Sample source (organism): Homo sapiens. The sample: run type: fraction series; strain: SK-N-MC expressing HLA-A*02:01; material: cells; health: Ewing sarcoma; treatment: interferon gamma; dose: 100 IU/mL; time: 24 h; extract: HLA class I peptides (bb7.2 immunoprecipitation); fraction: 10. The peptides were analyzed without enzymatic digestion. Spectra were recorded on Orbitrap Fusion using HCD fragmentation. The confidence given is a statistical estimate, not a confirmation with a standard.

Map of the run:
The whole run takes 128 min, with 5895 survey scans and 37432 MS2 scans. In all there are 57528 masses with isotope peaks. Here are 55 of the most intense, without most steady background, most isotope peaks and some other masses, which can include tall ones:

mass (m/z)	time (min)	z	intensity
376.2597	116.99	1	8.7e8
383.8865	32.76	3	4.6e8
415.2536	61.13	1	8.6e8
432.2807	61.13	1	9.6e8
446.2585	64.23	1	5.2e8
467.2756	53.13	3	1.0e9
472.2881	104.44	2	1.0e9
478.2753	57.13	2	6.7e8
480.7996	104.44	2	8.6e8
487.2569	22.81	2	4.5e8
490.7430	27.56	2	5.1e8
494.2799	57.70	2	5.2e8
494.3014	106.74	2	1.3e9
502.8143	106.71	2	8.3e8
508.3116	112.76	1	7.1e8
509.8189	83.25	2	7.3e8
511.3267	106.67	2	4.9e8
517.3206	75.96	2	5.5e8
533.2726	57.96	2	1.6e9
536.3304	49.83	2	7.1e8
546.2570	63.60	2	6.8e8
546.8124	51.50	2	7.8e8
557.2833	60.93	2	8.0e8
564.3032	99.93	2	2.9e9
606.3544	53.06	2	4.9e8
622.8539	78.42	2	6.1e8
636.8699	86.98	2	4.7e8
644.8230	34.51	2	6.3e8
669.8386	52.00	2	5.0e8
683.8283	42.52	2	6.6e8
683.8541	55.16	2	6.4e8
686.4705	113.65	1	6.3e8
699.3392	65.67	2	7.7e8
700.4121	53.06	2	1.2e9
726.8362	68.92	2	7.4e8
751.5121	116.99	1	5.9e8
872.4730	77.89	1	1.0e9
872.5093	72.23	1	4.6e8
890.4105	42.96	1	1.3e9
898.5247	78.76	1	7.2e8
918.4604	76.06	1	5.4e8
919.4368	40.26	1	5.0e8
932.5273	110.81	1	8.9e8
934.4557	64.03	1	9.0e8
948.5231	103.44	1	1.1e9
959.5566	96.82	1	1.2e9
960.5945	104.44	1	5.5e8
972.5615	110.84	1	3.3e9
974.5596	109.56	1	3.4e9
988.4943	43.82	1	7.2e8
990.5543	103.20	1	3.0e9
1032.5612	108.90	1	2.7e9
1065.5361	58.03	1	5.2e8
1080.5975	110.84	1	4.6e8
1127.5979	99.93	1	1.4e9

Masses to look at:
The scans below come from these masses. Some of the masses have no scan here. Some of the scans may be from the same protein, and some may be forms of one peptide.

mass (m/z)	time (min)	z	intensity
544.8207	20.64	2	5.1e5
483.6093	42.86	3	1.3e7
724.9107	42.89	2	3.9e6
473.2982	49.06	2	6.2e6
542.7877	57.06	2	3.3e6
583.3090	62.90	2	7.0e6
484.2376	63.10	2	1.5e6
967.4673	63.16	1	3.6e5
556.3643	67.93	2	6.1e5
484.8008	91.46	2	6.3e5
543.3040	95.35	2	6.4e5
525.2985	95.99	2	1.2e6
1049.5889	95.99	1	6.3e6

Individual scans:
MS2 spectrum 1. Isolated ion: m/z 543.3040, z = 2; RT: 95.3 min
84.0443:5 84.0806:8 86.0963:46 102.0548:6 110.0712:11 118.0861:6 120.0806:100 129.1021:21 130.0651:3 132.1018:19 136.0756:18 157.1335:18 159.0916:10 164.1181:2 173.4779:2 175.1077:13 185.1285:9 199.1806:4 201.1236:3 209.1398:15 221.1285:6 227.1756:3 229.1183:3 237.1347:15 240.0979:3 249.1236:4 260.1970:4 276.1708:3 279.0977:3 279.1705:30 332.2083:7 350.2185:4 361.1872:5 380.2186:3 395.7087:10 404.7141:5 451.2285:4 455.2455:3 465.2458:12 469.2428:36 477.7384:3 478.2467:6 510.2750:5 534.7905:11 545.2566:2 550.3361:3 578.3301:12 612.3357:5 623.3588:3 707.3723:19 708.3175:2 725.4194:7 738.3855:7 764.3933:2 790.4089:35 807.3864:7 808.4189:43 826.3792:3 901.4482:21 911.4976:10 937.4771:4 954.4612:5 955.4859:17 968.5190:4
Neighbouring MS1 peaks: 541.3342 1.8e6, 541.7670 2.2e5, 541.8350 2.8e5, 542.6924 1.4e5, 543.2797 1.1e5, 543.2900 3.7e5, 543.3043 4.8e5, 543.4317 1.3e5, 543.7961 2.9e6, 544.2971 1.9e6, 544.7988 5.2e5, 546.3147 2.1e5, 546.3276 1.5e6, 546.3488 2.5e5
Fragment assignments: y1 +V 118.0861 | y2 +G 175.1077 | y3 +W 361.1872 | b2 +LL 227.1756 | b5 +EQQ 612.3357 | b6 +L 725.4194 | b7 +W 911.4976 | b8 +G 968.5190 | y8-NH3 955.4859 | a2 199.1806 | precursor-NH3^2 534.7905 | immonium E-H2O 84.0443 | immonium L/I 86.0963 | immonium E 102.0548 | immonium W 159.0916
Proposed peptides: {"LLEQQLWGV": 0.99}
Protein: Protein phosphatase 1 regulatory subunit 15B (PPP1R15B, Q5SWA1)
Probable second peptide in the scan: HVIDLETFL, charge 2, m/z 543.80; its peaks: y1 132.1018 | b2 237.1347 | y2 279.1705 | b3 350.2185 | y3 380.2186 | b4 465.2458 | b5 578.3301 | b6 707.3723 | b7 808.4189

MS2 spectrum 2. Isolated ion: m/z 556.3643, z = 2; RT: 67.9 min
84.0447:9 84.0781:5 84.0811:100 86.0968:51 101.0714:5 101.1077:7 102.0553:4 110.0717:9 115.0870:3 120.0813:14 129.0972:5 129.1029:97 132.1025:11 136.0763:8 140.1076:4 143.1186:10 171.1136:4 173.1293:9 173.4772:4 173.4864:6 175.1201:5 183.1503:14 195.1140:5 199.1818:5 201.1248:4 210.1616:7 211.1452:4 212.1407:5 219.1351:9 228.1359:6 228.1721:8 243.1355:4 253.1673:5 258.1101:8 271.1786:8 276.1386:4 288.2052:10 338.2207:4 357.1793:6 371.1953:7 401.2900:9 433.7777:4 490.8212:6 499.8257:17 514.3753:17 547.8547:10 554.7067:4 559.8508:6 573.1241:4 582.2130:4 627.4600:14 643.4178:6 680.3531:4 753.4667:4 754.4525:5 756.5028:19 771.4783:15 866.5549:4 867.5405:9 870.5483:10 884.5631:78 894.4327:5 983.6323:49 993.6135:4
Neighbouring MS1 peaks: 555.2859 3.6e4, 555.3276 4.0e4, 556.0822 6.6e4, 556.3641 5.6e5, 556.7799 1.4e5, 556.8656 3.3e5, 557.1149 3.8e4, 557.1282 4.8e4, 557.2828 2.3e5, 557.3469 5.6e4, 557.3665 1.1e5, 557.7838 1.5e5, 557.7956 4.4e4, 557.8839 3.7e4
Fragment assignments: y1 +L 132.1025 | y2 +R 288.2052 | y3 +L 401.2900 | y4 +L 514.3753 | y5 +L 627.4600 | y6 +E 756.5028 | y7 +Q 884.5631 | y8 +V 983.6323 | b2 +KV 228.1721 | b8^2 490.8212 | y2-NH3 271.1786 | y7-H2O 866.5549 | y7-NH3 867.5405 | y7-H2O^2 433.7777 | b2-H2O 210.1616 | b2-NH3 211.1452 | b3-H2O 338.2207 | a1 101.1077 | precursor-NH3^2 547.8547 | internal VQ 228.1359 | internal EL 243.1355 | internal QE 258.1101 | internal VQE 357.1793 | internal QEL 371.1953 | immonium E-H2O 84.0447 | immonium K-NH3 84.0811 | immonium L/I 86.0968 | immonium Q 101.0714 | immonium E 102.0553
Proposed peptides: {"KVQELLLRL": 0.99}
Protein: Sterile alpha motif domain-containing protein 9 (SAMD9, Q5K651)

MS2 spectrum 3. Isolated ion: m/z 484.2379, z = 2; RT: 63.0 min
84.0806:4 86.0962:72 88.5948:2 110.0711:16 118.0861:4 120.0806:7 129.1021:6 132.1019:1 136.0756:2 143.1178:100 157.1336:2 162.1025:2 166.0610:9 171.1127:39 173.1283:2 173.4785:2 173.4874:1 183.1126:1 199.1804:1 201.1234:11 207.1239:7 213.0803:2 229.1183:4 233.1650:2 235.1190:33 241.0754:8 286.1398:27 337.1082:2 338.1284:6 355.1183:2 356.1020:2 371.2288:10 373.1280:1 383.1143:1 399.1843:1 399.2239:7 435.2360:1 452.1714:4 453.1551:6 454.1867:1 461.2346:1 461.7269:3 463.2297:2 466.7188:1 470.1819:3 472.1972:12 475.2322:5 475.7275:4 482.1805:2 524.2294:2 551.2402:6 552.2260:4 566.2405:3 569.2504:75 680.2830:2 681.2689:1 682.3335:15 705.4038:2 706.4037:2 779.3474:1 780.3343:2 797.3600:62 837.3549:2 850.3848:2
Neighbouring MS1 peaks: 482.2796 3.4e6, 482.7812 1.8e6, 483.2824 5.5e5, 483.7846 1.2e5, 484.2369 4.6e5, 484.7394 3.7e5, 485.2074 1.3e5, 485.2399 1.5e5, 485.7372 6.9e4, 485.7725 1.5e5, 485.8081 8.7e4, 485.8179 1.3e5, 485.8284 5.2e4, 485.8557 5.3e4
Fragment assignments: y1 +V 118.0861 | y4 +HCN 472.1972 | y5 +P 569.2504 | y6 +I 682.3335 | y7 +D 797.3600 | y7^2 399.1843 | b2 +GL 171.1127 | b3 +D 286.1398 | b4 +I 399.2239 | b8 850.3848 | y4-H2O 454.1867 | y5-NH3 552.2260 | y7-H2O 779.3474 | y7-NH3 780.3343 | a2 143.1178 | a4 371.2288 | precursor-H2O^2 475.2322 | precursor-NH3^2 475.7275 | internal LD-CO 201.1234 | internal PH-CO 207.1239 | internal HC-CO 213.0803 | internal LD 229.1183 | internal PH 235.1190 | internal HC 241.0754 | internal PHC 338.1284 | internal HCN 355.1183 | internal PHCN 452.1714 | internal DIPH 463.2297 | immonium L/I 86.0962 | immonium H 110.0711
Proposed peptides: {"GLDIPHCNV": 0.99}
Protein: ATP-dependent RNA helicase DHX58 (DHX58, Q96C10)

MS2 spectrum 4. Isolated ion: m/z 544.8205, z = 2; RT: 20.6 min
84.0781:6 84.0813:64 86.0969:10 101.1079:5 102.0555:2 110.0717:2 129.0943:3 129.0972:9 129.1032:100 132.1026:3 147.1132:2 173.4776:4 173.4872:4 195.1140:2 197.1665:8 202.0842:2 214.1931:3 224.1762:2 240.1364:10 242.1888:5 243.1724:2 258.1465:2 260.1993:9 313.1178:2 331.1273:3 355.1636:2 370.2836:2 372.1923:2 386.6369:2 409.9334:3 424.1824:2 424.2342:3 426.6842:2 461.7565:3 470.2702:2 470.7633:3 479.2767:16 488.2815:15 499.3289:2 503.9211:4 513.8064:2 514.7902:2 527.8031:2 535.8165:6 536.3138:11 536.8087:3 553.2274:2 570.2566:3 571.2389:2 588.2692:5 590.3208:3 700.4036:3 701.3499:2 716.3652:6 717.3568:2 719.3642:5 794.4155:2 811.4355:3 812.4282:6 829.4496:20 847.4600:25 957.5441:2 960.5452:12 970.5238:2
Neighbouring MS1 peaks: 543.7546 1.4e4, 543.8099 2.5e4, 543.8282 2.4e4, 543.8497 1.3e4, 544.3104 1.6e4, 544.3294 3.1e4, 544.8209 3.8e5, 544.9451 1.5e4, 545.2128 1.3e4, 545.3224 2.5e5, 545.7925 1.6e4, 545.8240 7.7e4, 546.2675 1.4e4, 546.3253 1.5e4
Fragment assignments: y1 +I 132.1026 | y2 +K 260.1993 | y5 +NSE 590.3208 | y6 +E 719.3642 | y7 +K 847.4600 | y7^2 424.2342 | y8 +I 960.5452 | b2 +KI 242.1888 | b3 +K 370.2836 | b4 +E 499.3289 | b6 +NS 700.4036 | b7 +E 829.4496 | b8 +K 957.5441 | b8^2 479.2767 | y2-NH3 243.1724 | y6-H2O 701.3499 | b2-H2O 224.1762 | b7-H2O 811.4355 | b7-NH3 812.4282 | b8-H2O^2 470.2702 | b8-NH3^2 470.7633 | a1 101.1079 | a2 214.1931 | precursor-H2O^2 535.8165 | precursor-NH3^2 536.3138 | internal ENS-H2O 313.1178 | internal ENS 331.1273 | internal KEN 372.1923 | immonium K-NH3 84.0813 | immonium L/I 86.0969 | immonium E 102.0555
Proposed peptides: {"KIKENSEKI": 0.99}
Protein: 26S proteasome regulatory subunit 6A (PSMC3, P17980)

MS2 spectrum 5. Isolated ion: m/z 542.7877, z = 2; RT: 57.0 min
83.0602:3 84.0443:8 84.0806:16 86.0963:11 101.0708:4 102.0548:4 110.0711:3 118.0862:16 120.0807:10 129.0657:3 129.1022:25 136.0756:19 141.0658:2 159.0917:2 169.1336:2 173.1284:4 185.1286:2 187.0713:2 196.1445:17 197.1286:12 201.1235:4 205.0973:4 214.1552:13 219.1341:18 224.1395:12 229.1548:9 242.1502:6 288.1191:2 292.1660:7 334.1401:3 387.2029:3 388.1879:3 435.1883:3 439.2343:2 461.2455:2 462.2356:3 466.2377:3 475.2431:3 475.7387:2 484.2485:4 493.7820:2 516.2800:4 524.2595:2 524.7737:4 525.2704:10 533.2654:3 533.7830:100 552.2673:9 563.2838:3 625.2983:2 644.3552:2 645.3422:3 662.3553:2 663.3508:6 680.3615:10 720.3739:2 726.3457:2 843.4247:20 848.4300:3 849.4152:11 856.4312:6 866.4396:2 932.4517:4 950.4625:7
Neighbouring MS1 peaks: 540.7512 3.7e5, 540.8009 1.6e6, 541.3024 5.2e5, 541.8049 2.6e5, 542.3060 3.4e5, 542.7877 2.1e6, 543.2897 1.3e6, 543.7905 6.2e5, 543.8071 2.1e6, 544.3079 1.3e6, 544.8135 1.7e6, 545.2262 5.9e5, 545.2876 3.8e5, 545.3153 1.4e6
Fragment assignments: y1 +V 118.0862 | y2 +T 219.1341 | y5 +FGE 552.2673 | y6 +K 680.3615 | y7 +Y 843.4247 | b2 +QL 242.1502 | b7 866.4396 | b8^2 +T 484.2485 | y2-H2O 201.1235 | b2-H2O 224.1395 | b3-H2O 387.2029 | b3-NH3 388.1879 | b4-NH3 516.2800 | b5-NH3 663.3508 | b6-NH3 720.3739 | b7-H2O 848.4300 | b7-NH3 849.4152 | b8-NH3 950.4625 | b8-H2O^2 475.2431 | b8-NH3^2 475.7387 | a1 101.0708 | a2 214.1552 | precursor-H2O^2 533.7830 | internal GE 187.0713 | internal FG 205.0973 | internal GET 288.1191 | internal YK 292.1660 | internal FGE 334.1401 | internal FGET 435.1883 | internal YKF 439.2343 | internal KFGE 462.2356 | immonium E-H2O 84.0443 | immonium K-NH3 84.0806 | immonium L/I 86.0963 | immonium E 102.0548 | immonium F 120.0807 | immonium Y 136.0756
Proposed peptides: {"QLYKFGETV": 0.99}
Protein: Diphthine methyl ester synthase (DPH5, Q9H2P9)

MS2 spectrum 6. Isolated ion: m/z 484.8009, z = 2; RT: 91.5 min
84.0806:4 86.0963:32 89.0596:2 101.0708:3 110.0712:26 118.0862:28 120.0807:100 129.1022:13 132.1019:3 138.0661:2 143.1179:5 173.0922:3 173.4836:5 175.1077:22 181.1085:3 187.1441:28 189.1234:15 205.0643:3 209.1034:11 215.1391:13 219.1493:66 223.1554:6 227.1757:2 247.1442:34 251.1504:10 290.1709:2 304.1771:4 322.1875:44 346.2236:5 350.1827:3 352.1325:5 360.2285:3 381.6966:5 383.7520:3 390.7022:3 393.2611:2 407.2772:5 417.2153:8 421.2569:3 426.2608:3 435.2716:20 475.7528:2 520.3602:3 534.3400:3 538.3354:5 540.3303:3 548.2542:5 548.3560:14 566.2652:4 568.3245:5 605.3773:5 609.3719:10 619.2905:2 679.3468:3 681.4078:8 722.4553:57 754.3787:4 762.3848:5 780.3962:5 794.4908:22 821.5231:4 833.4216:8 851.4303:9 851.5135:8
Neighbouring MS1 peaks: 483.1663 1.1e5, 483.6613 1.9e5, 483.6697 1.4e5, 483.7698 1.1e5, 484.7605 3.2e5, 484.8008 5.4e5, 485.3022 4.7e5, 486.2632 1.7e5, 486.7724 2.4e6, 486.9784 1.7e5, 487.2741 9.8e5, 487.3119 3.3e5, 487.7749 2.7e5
Fragment assignments: y1 +V 118.0862 | y2 +G 175.1077 | y5 +HLL 538.3354 | y6 +A 609.3719 | y7 +I 722.4553 | y8 +V 821.5231 | b2 +FV 247.1442 | b3 +I 360.2285 | b5 +AH 568.3245 | b6 +L 681.4078 | b7 +L 794.4908 | b8 +G 851.5135 | b8^2 426.2608 | a2 219.1493 | a5 540.3303 | internal AH-CO 181.1085 | internal AH 209.1034 | internal HL-CO 223.1554 | internal LL 227.1757 | internal HL 251.1504 | internal IAH 322.1875 | internal VIAH 421.2569 | internal IAHL 435.2716 | immonium L/I 86.0963 | immonium H 110.0712 | immonium F 120.0807
Proposed peptides: {"FVIAHLLGV": 0.99}
Protein: 2-hydroxyacylsphingosine 1-beta-galactosyltransferase (UGT8, Q16880)
Probable second peptide in the scan: TLFGM(+15.99)ITAV, charge 2, m/z 484.76; its peaks: y2 189.1234 | b2 215.1391 | y3 290.1709 | b5 566.2652 | b6 679.3468 | y7 754.3787 | b7 780.3962 | b8 851.4303

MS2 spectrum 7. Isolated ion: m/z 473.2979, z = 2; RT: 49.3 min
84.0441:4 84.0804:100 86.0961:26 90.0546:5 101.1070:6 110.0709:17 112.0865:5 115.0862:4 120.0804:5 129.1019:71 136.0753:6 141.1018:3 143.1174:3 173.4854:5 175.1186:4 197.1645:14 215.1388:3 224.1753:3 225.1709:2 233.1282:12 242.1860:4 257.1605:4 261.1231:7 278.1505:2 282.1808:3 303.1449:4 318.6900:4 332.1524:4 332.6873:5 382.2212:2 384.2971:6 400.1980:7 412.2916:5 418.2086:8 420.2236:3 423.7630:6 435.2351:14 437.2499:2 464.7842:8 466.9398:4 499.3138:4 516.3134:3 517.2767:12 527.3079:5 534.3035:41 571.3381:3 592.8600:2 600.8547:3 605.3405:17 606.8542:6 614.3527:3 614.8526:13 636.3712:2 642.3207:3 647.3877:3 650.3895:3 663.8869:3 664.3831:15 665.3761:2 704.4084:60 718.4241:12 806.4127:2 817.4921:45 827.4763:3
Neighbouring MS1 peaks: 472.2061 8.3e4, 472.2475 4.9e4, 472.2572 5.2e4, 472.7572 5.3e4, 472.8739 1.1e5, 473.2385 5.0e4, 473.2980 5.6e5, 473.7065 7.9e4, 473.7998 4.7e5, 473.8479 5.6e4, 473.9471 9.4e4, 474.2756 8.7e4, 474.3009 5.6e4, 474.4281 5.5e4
Fragment assignments: y3 +YRV 437.2499 | y4 +P 534.3035 | y5 +I 647.3877 | y6 +G 704.4084 | y7 +L 817.4921 | b2 +KL 242.1860 | b4 +GI 412.2916 | y2-NH3 257.1605 | y3-NH3 420.2236 | y4-NH3 517.2767 | b2-H2O 224.1753 | b3-NH3 282.1808 | a1 101.1070 | a4 384.2971 | precursor-NH3^2 464.7842 | immonium K-NH3 84.0804 | immonium L/I 86.0961 | immonium R-NH3 112.0865 | immonium Y 136.0753
Proposed peptides: {"KLGIPYRV": 0.99}
Protein: Diphthine methyl ester synthase (DPH5, Q9H2P9)

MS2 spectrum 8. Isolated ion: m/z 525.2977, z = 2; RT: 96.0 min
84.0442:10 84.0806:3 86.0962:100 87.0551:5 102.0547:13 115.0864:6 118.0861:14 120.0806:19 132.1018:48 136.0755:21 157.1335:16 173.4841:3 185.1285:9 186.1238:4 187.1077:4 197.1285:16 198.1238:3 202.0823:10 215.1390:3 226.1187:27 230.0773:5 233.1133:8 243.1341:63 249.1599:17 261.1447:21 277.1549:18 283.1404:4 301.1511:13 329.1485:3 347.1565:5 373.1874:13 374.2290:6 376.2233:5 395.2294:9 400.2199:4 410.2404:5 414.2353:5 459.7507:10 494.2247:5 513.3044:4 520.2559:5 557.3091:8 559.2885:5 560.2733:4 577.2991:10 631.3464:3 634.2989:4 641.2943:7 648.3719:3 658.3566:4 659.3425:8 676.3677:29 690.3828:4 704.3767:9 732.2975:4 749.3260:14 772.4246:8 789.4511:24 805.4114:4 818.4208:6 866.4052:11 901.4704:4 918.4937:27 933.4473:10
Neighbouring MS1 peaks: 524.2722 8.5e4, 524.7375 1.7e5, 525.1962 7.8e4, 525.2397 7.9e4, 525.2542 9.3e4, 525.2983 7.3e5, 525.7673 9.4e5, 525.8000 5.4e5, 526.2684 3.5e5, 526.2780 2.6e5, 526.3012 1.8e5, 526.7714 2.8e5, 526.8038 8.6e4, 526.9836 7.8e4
Fragment assignments: y1 +L 132.1018 | y2 +E 261.1447 | y3 +I 374.2290 | b2 +YL 277.1549 | b3 +V 376.2233 | b5 +SN 577.2991 | b6 +V 676.3677 | b7 +I 789.4511 | b8 +E 918.4937 | y2-H2O 243.1341 | b5-H2O 559.2885 | b5-NH3 560.2733 | b6-H2O 658.3566 | b6-NH3 659.3425 | b7-NH3 772.4246 | b8-NH3 901.4704 | a2 249.1599 | a6 648.3719 | internal VS 187.1077 | internal SN 202.0823 | internal VSN-H2O 283.1404 | internal VSN 301.1511 | internal VSNV 400.2199 | internal LVSN 414.2353 | immonium E-H2O 84.0442 | immonium L/I 86.0962 | immonium N 87.0551 | immonium E 102.0547 | immonium Y 136.0755
Proposed peptides: {"YLVSNVIEL": 0.99}
Protein: 26S proteasome regulatory subunit 6A (PSMC3, P17980)

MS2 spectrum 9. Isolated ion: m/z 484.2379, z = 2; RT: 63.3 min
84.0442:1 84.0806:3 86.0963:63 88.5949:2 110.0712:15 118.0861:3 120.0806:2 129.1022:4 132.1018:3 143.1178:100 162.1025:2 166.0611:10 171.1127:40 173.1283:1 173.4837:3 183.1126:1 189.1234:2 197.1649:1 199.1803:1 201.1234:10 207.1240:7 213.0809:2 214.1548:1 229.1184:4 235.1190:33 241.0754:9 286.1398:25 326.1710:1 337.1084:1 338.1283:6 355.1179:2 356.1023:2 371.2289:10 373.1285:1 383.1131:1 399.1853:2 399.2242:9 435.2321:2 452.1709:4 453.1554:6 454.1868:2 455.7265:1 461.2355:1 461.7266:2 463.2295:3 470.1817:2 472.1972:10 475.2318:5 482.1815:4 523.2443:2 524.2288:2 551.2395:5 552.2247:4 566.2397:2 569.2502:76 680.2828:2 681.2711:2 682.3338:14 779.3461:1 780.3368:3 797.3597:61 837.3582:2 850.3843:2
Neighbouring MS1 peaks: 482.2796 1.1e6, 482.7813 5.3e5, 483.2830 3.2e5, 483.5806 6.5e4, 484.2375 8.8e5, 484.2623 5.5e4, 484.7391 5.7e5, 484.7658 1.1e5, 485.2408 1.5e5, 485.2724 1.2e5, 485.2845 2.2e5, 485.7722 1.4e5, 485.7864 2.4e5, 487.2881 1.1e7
Same precursor as scan 3 and at about the same time. The peaks in common include scan 3's b4, b8, y1, y4, y5, y6, y7 and y7^2.
Fragment assignments: y1 +V 118.0861 | y4 +HCN 472.1972 | y5 +P 569.2502 | y6 +I 682.3338 | y7 +D 797.3597 | y7^2 399.1853 | y8^2 +L 455.7265 | b2 +GL 171.1127 | b3 +D 286.1398 | b4 +I 399.2242 | b8 850.3843 | y4-H2O 454.1868 | y5-NH3 552.2247 | y7-H2O 779.3461 | y7-NH3 780.3368 | a2 143.1178 | a4 371.2289 | precursor-H2O^2 475.2318 | internal LD-CO 201.1234 | internal PH-CO 207.1240 | internal HC-CO 213.0809 | internal LD 229.1184 | internal PH 235.1190 | internal HC 241.0754 | internal DIP 326.1710 | internal PHC 338.1283 | internal HCN 355.1179 | internal PHCN 452.1709 | internal DIPH 463.2295 | immonium L/I 86.0963 | immonium H 110.0712
Proposed peptides: {"GLDIPHCNV": 0.99}
Protein: ATP-dependent RNA helicase DHX58 (DHX58, Q96C10)

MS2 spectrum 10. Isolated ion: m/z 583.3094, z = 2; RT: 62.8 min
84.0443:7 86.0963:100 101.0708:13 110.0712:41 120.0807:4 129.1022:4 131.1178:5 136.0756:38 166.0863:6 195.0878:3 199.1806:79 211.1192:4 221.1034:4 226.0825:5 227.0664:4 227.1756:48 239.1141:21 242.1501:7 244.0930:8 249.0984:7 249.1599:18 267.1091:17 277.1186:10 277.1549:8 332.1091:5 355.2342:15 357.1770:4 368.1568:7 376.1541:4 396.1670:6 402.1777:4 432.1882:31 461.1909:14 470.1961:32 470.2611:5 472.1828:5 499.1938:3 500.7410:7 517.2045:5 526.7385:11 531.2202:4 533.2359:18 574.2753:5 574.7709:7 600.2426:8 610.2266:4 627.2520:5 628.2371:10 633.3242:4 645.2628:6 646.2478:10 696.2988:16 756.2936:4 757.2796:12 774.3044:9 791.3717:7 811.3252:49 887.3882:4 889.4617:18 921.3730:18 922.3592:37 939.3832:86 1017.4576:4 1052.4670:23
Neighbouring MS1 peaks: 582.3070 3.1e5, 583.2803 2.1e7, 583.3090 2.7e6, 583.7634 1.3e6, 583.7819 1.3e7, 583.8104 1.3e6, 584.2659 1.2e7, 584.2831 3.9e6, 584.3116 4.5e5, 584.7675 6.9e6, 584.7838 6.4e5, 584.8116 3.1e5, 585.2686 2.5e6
Fragment assignments: y8 889.4617 | b2 +YL 277.1549 | a2 249.1599 | immonium E-H2O 84.0443 | immonium L/I 86.0963 | immonium Y 136.0756
Proposed peptides: {"YLSEDIANKL": 0.60, "another sequence or form": 0.40}
Protein: 2-hydroxyacylsphingosine 1-beta-galactosyltransferase (UGT8, Q16880), if the peptide is right
Probable second peptide in the scan: ILQDYTHEF, charge 2, m/z 583.28; its peaks: y1 166.0863 | b2 227.1756 | b3 355.2342 | y3 432.1882 | b4 470.2611 | y4 533.2359 | b5 633.3242 | y5 696.2988 | y6 811.3252 | y7 939.3832 | y8 1052.4670

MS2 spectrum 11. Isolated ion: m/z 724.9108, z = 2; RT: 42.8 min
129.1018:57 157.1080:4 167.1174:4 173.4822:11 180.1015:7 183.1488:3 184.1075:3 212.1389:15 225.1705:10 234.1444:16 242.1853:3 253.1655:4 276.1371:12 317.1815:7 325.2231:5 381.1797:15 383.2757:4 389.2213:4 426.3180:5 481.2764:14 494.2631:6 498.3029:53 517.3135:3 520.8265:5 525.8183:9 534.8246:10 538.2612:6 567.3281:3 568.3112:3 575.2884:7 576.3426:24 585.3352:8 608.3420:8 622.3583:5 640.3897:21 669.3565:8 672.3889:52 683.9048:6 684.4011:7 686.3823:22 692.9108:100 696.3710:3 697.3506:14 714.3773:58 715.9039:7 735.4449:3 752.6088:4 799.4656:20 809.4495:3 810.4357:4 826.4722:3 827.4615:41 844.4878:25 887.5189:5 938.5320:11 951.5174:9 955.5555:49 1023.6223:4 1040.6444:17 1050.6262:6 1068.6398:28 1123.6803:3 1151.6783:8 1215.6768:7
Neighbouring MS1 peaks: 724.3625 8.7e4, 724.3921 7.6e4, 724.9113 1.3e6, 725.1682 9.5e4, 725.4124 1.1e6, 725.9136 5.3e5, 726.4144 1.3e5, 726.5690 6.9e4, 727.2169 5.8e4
Fragment assignments: y2 +KS 234.1444 | y3 +M(+15.99) 381.1797 | y4 +I 494.2631 | y5 +K 622.3583 | y6 +I 735.4449 | y8 +SE 951.5174 | b3 +RLL 383.2757 | b4 +D 498.3029 | b5 +S 585.3352 | b6 +E 714.3773 | b7 +I 827.4615 | b8 +K 955.5555 | b9 +I 1068.6398 | b9^2 534.8246 | b10 +M(+15.99) 1215.6768 | b10^2 608.3420 | b11^2 +K 672.3889 | y3-CH4SO 317.1815 | y8-CH4SO 887.5189 | b2-NH3 253.1655 | b4-NH3 481.2764 | b5-H2O 567.3281 | b5-NH3 568.3112 | b6-H2O 696.3710 | b6-NH3 697.3506 | b7-H2O 809.4495 | b7-NH3 810.4357 | b8-NH3 938.5320 | b9-H2O 1050.6262 | b9-H2O^2 525.8183 | b10-CH4SO 1151.6783 | a6 686.3823 | a7 799.4656 | a9 1040.6444 | precursor-CH4SO^2 692.9108 | precursor-H2O^2 715.9039 | internal IK 242.1853 | internal M(+15.99)K 276.1371 | internal KIM(+15.99) 389.2213 | internal KIM(+15.99)K 517.3135
Proposed peptides: {"RLLDSEIKIM(+15.99)KS": 0.99}
Protein: 26S proteasome regulatory subunit 6A (PSMC3, P17980)

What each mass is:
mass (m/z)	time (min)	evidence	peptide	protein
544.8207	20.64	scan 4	KIKENSEKI	PSMC3
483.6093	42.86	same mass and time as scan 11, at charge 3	RLLDSEIKIM(+15.99)KS	PSMC3
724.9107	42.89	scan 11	RLLDSEIKIM(+15.99)KS	PSMC3
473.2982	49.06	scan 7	KLGIPYRV	DPH5
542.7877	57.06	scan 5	QLYKFGETV	DPH5
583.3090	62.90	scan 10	YLSEDIANKL (uncertain)	UGT8, if the peptide is right
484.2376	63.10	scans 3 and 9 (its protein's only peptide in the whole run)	GLDIPHCNV	DHX58 (rests on one peptide)
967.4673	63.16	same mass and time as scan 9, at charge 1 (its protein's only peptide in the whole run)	GLDIPHCNV	DHX58 (rests on one peptide)
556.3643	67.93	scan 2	KVQELLLRL	SAMD9
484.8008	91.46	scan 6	FVIAHLLGV	UGT8
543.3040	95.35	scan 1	LLEQQLWGV	PPP1R15B
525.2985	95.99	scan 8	YLVSNVIEL	PSMC3
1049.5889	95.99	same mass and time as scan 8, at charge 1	YLVSNVIEL	PSMC3

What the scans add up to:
- Scans 4, 8 and 11: 3 peptides of 26S proteasome regulatory subunit 6A (PSMC3, P17980). These scans cover residues 46-57, 72-80 and 88-96 of its 439 residues.
- Scans 5 and 7: 2 peptides of Diphthine methyl ester synthase (DPH5, Q9H2P9). These scans cover residues 100-107 and 123-131 of its 285 residues.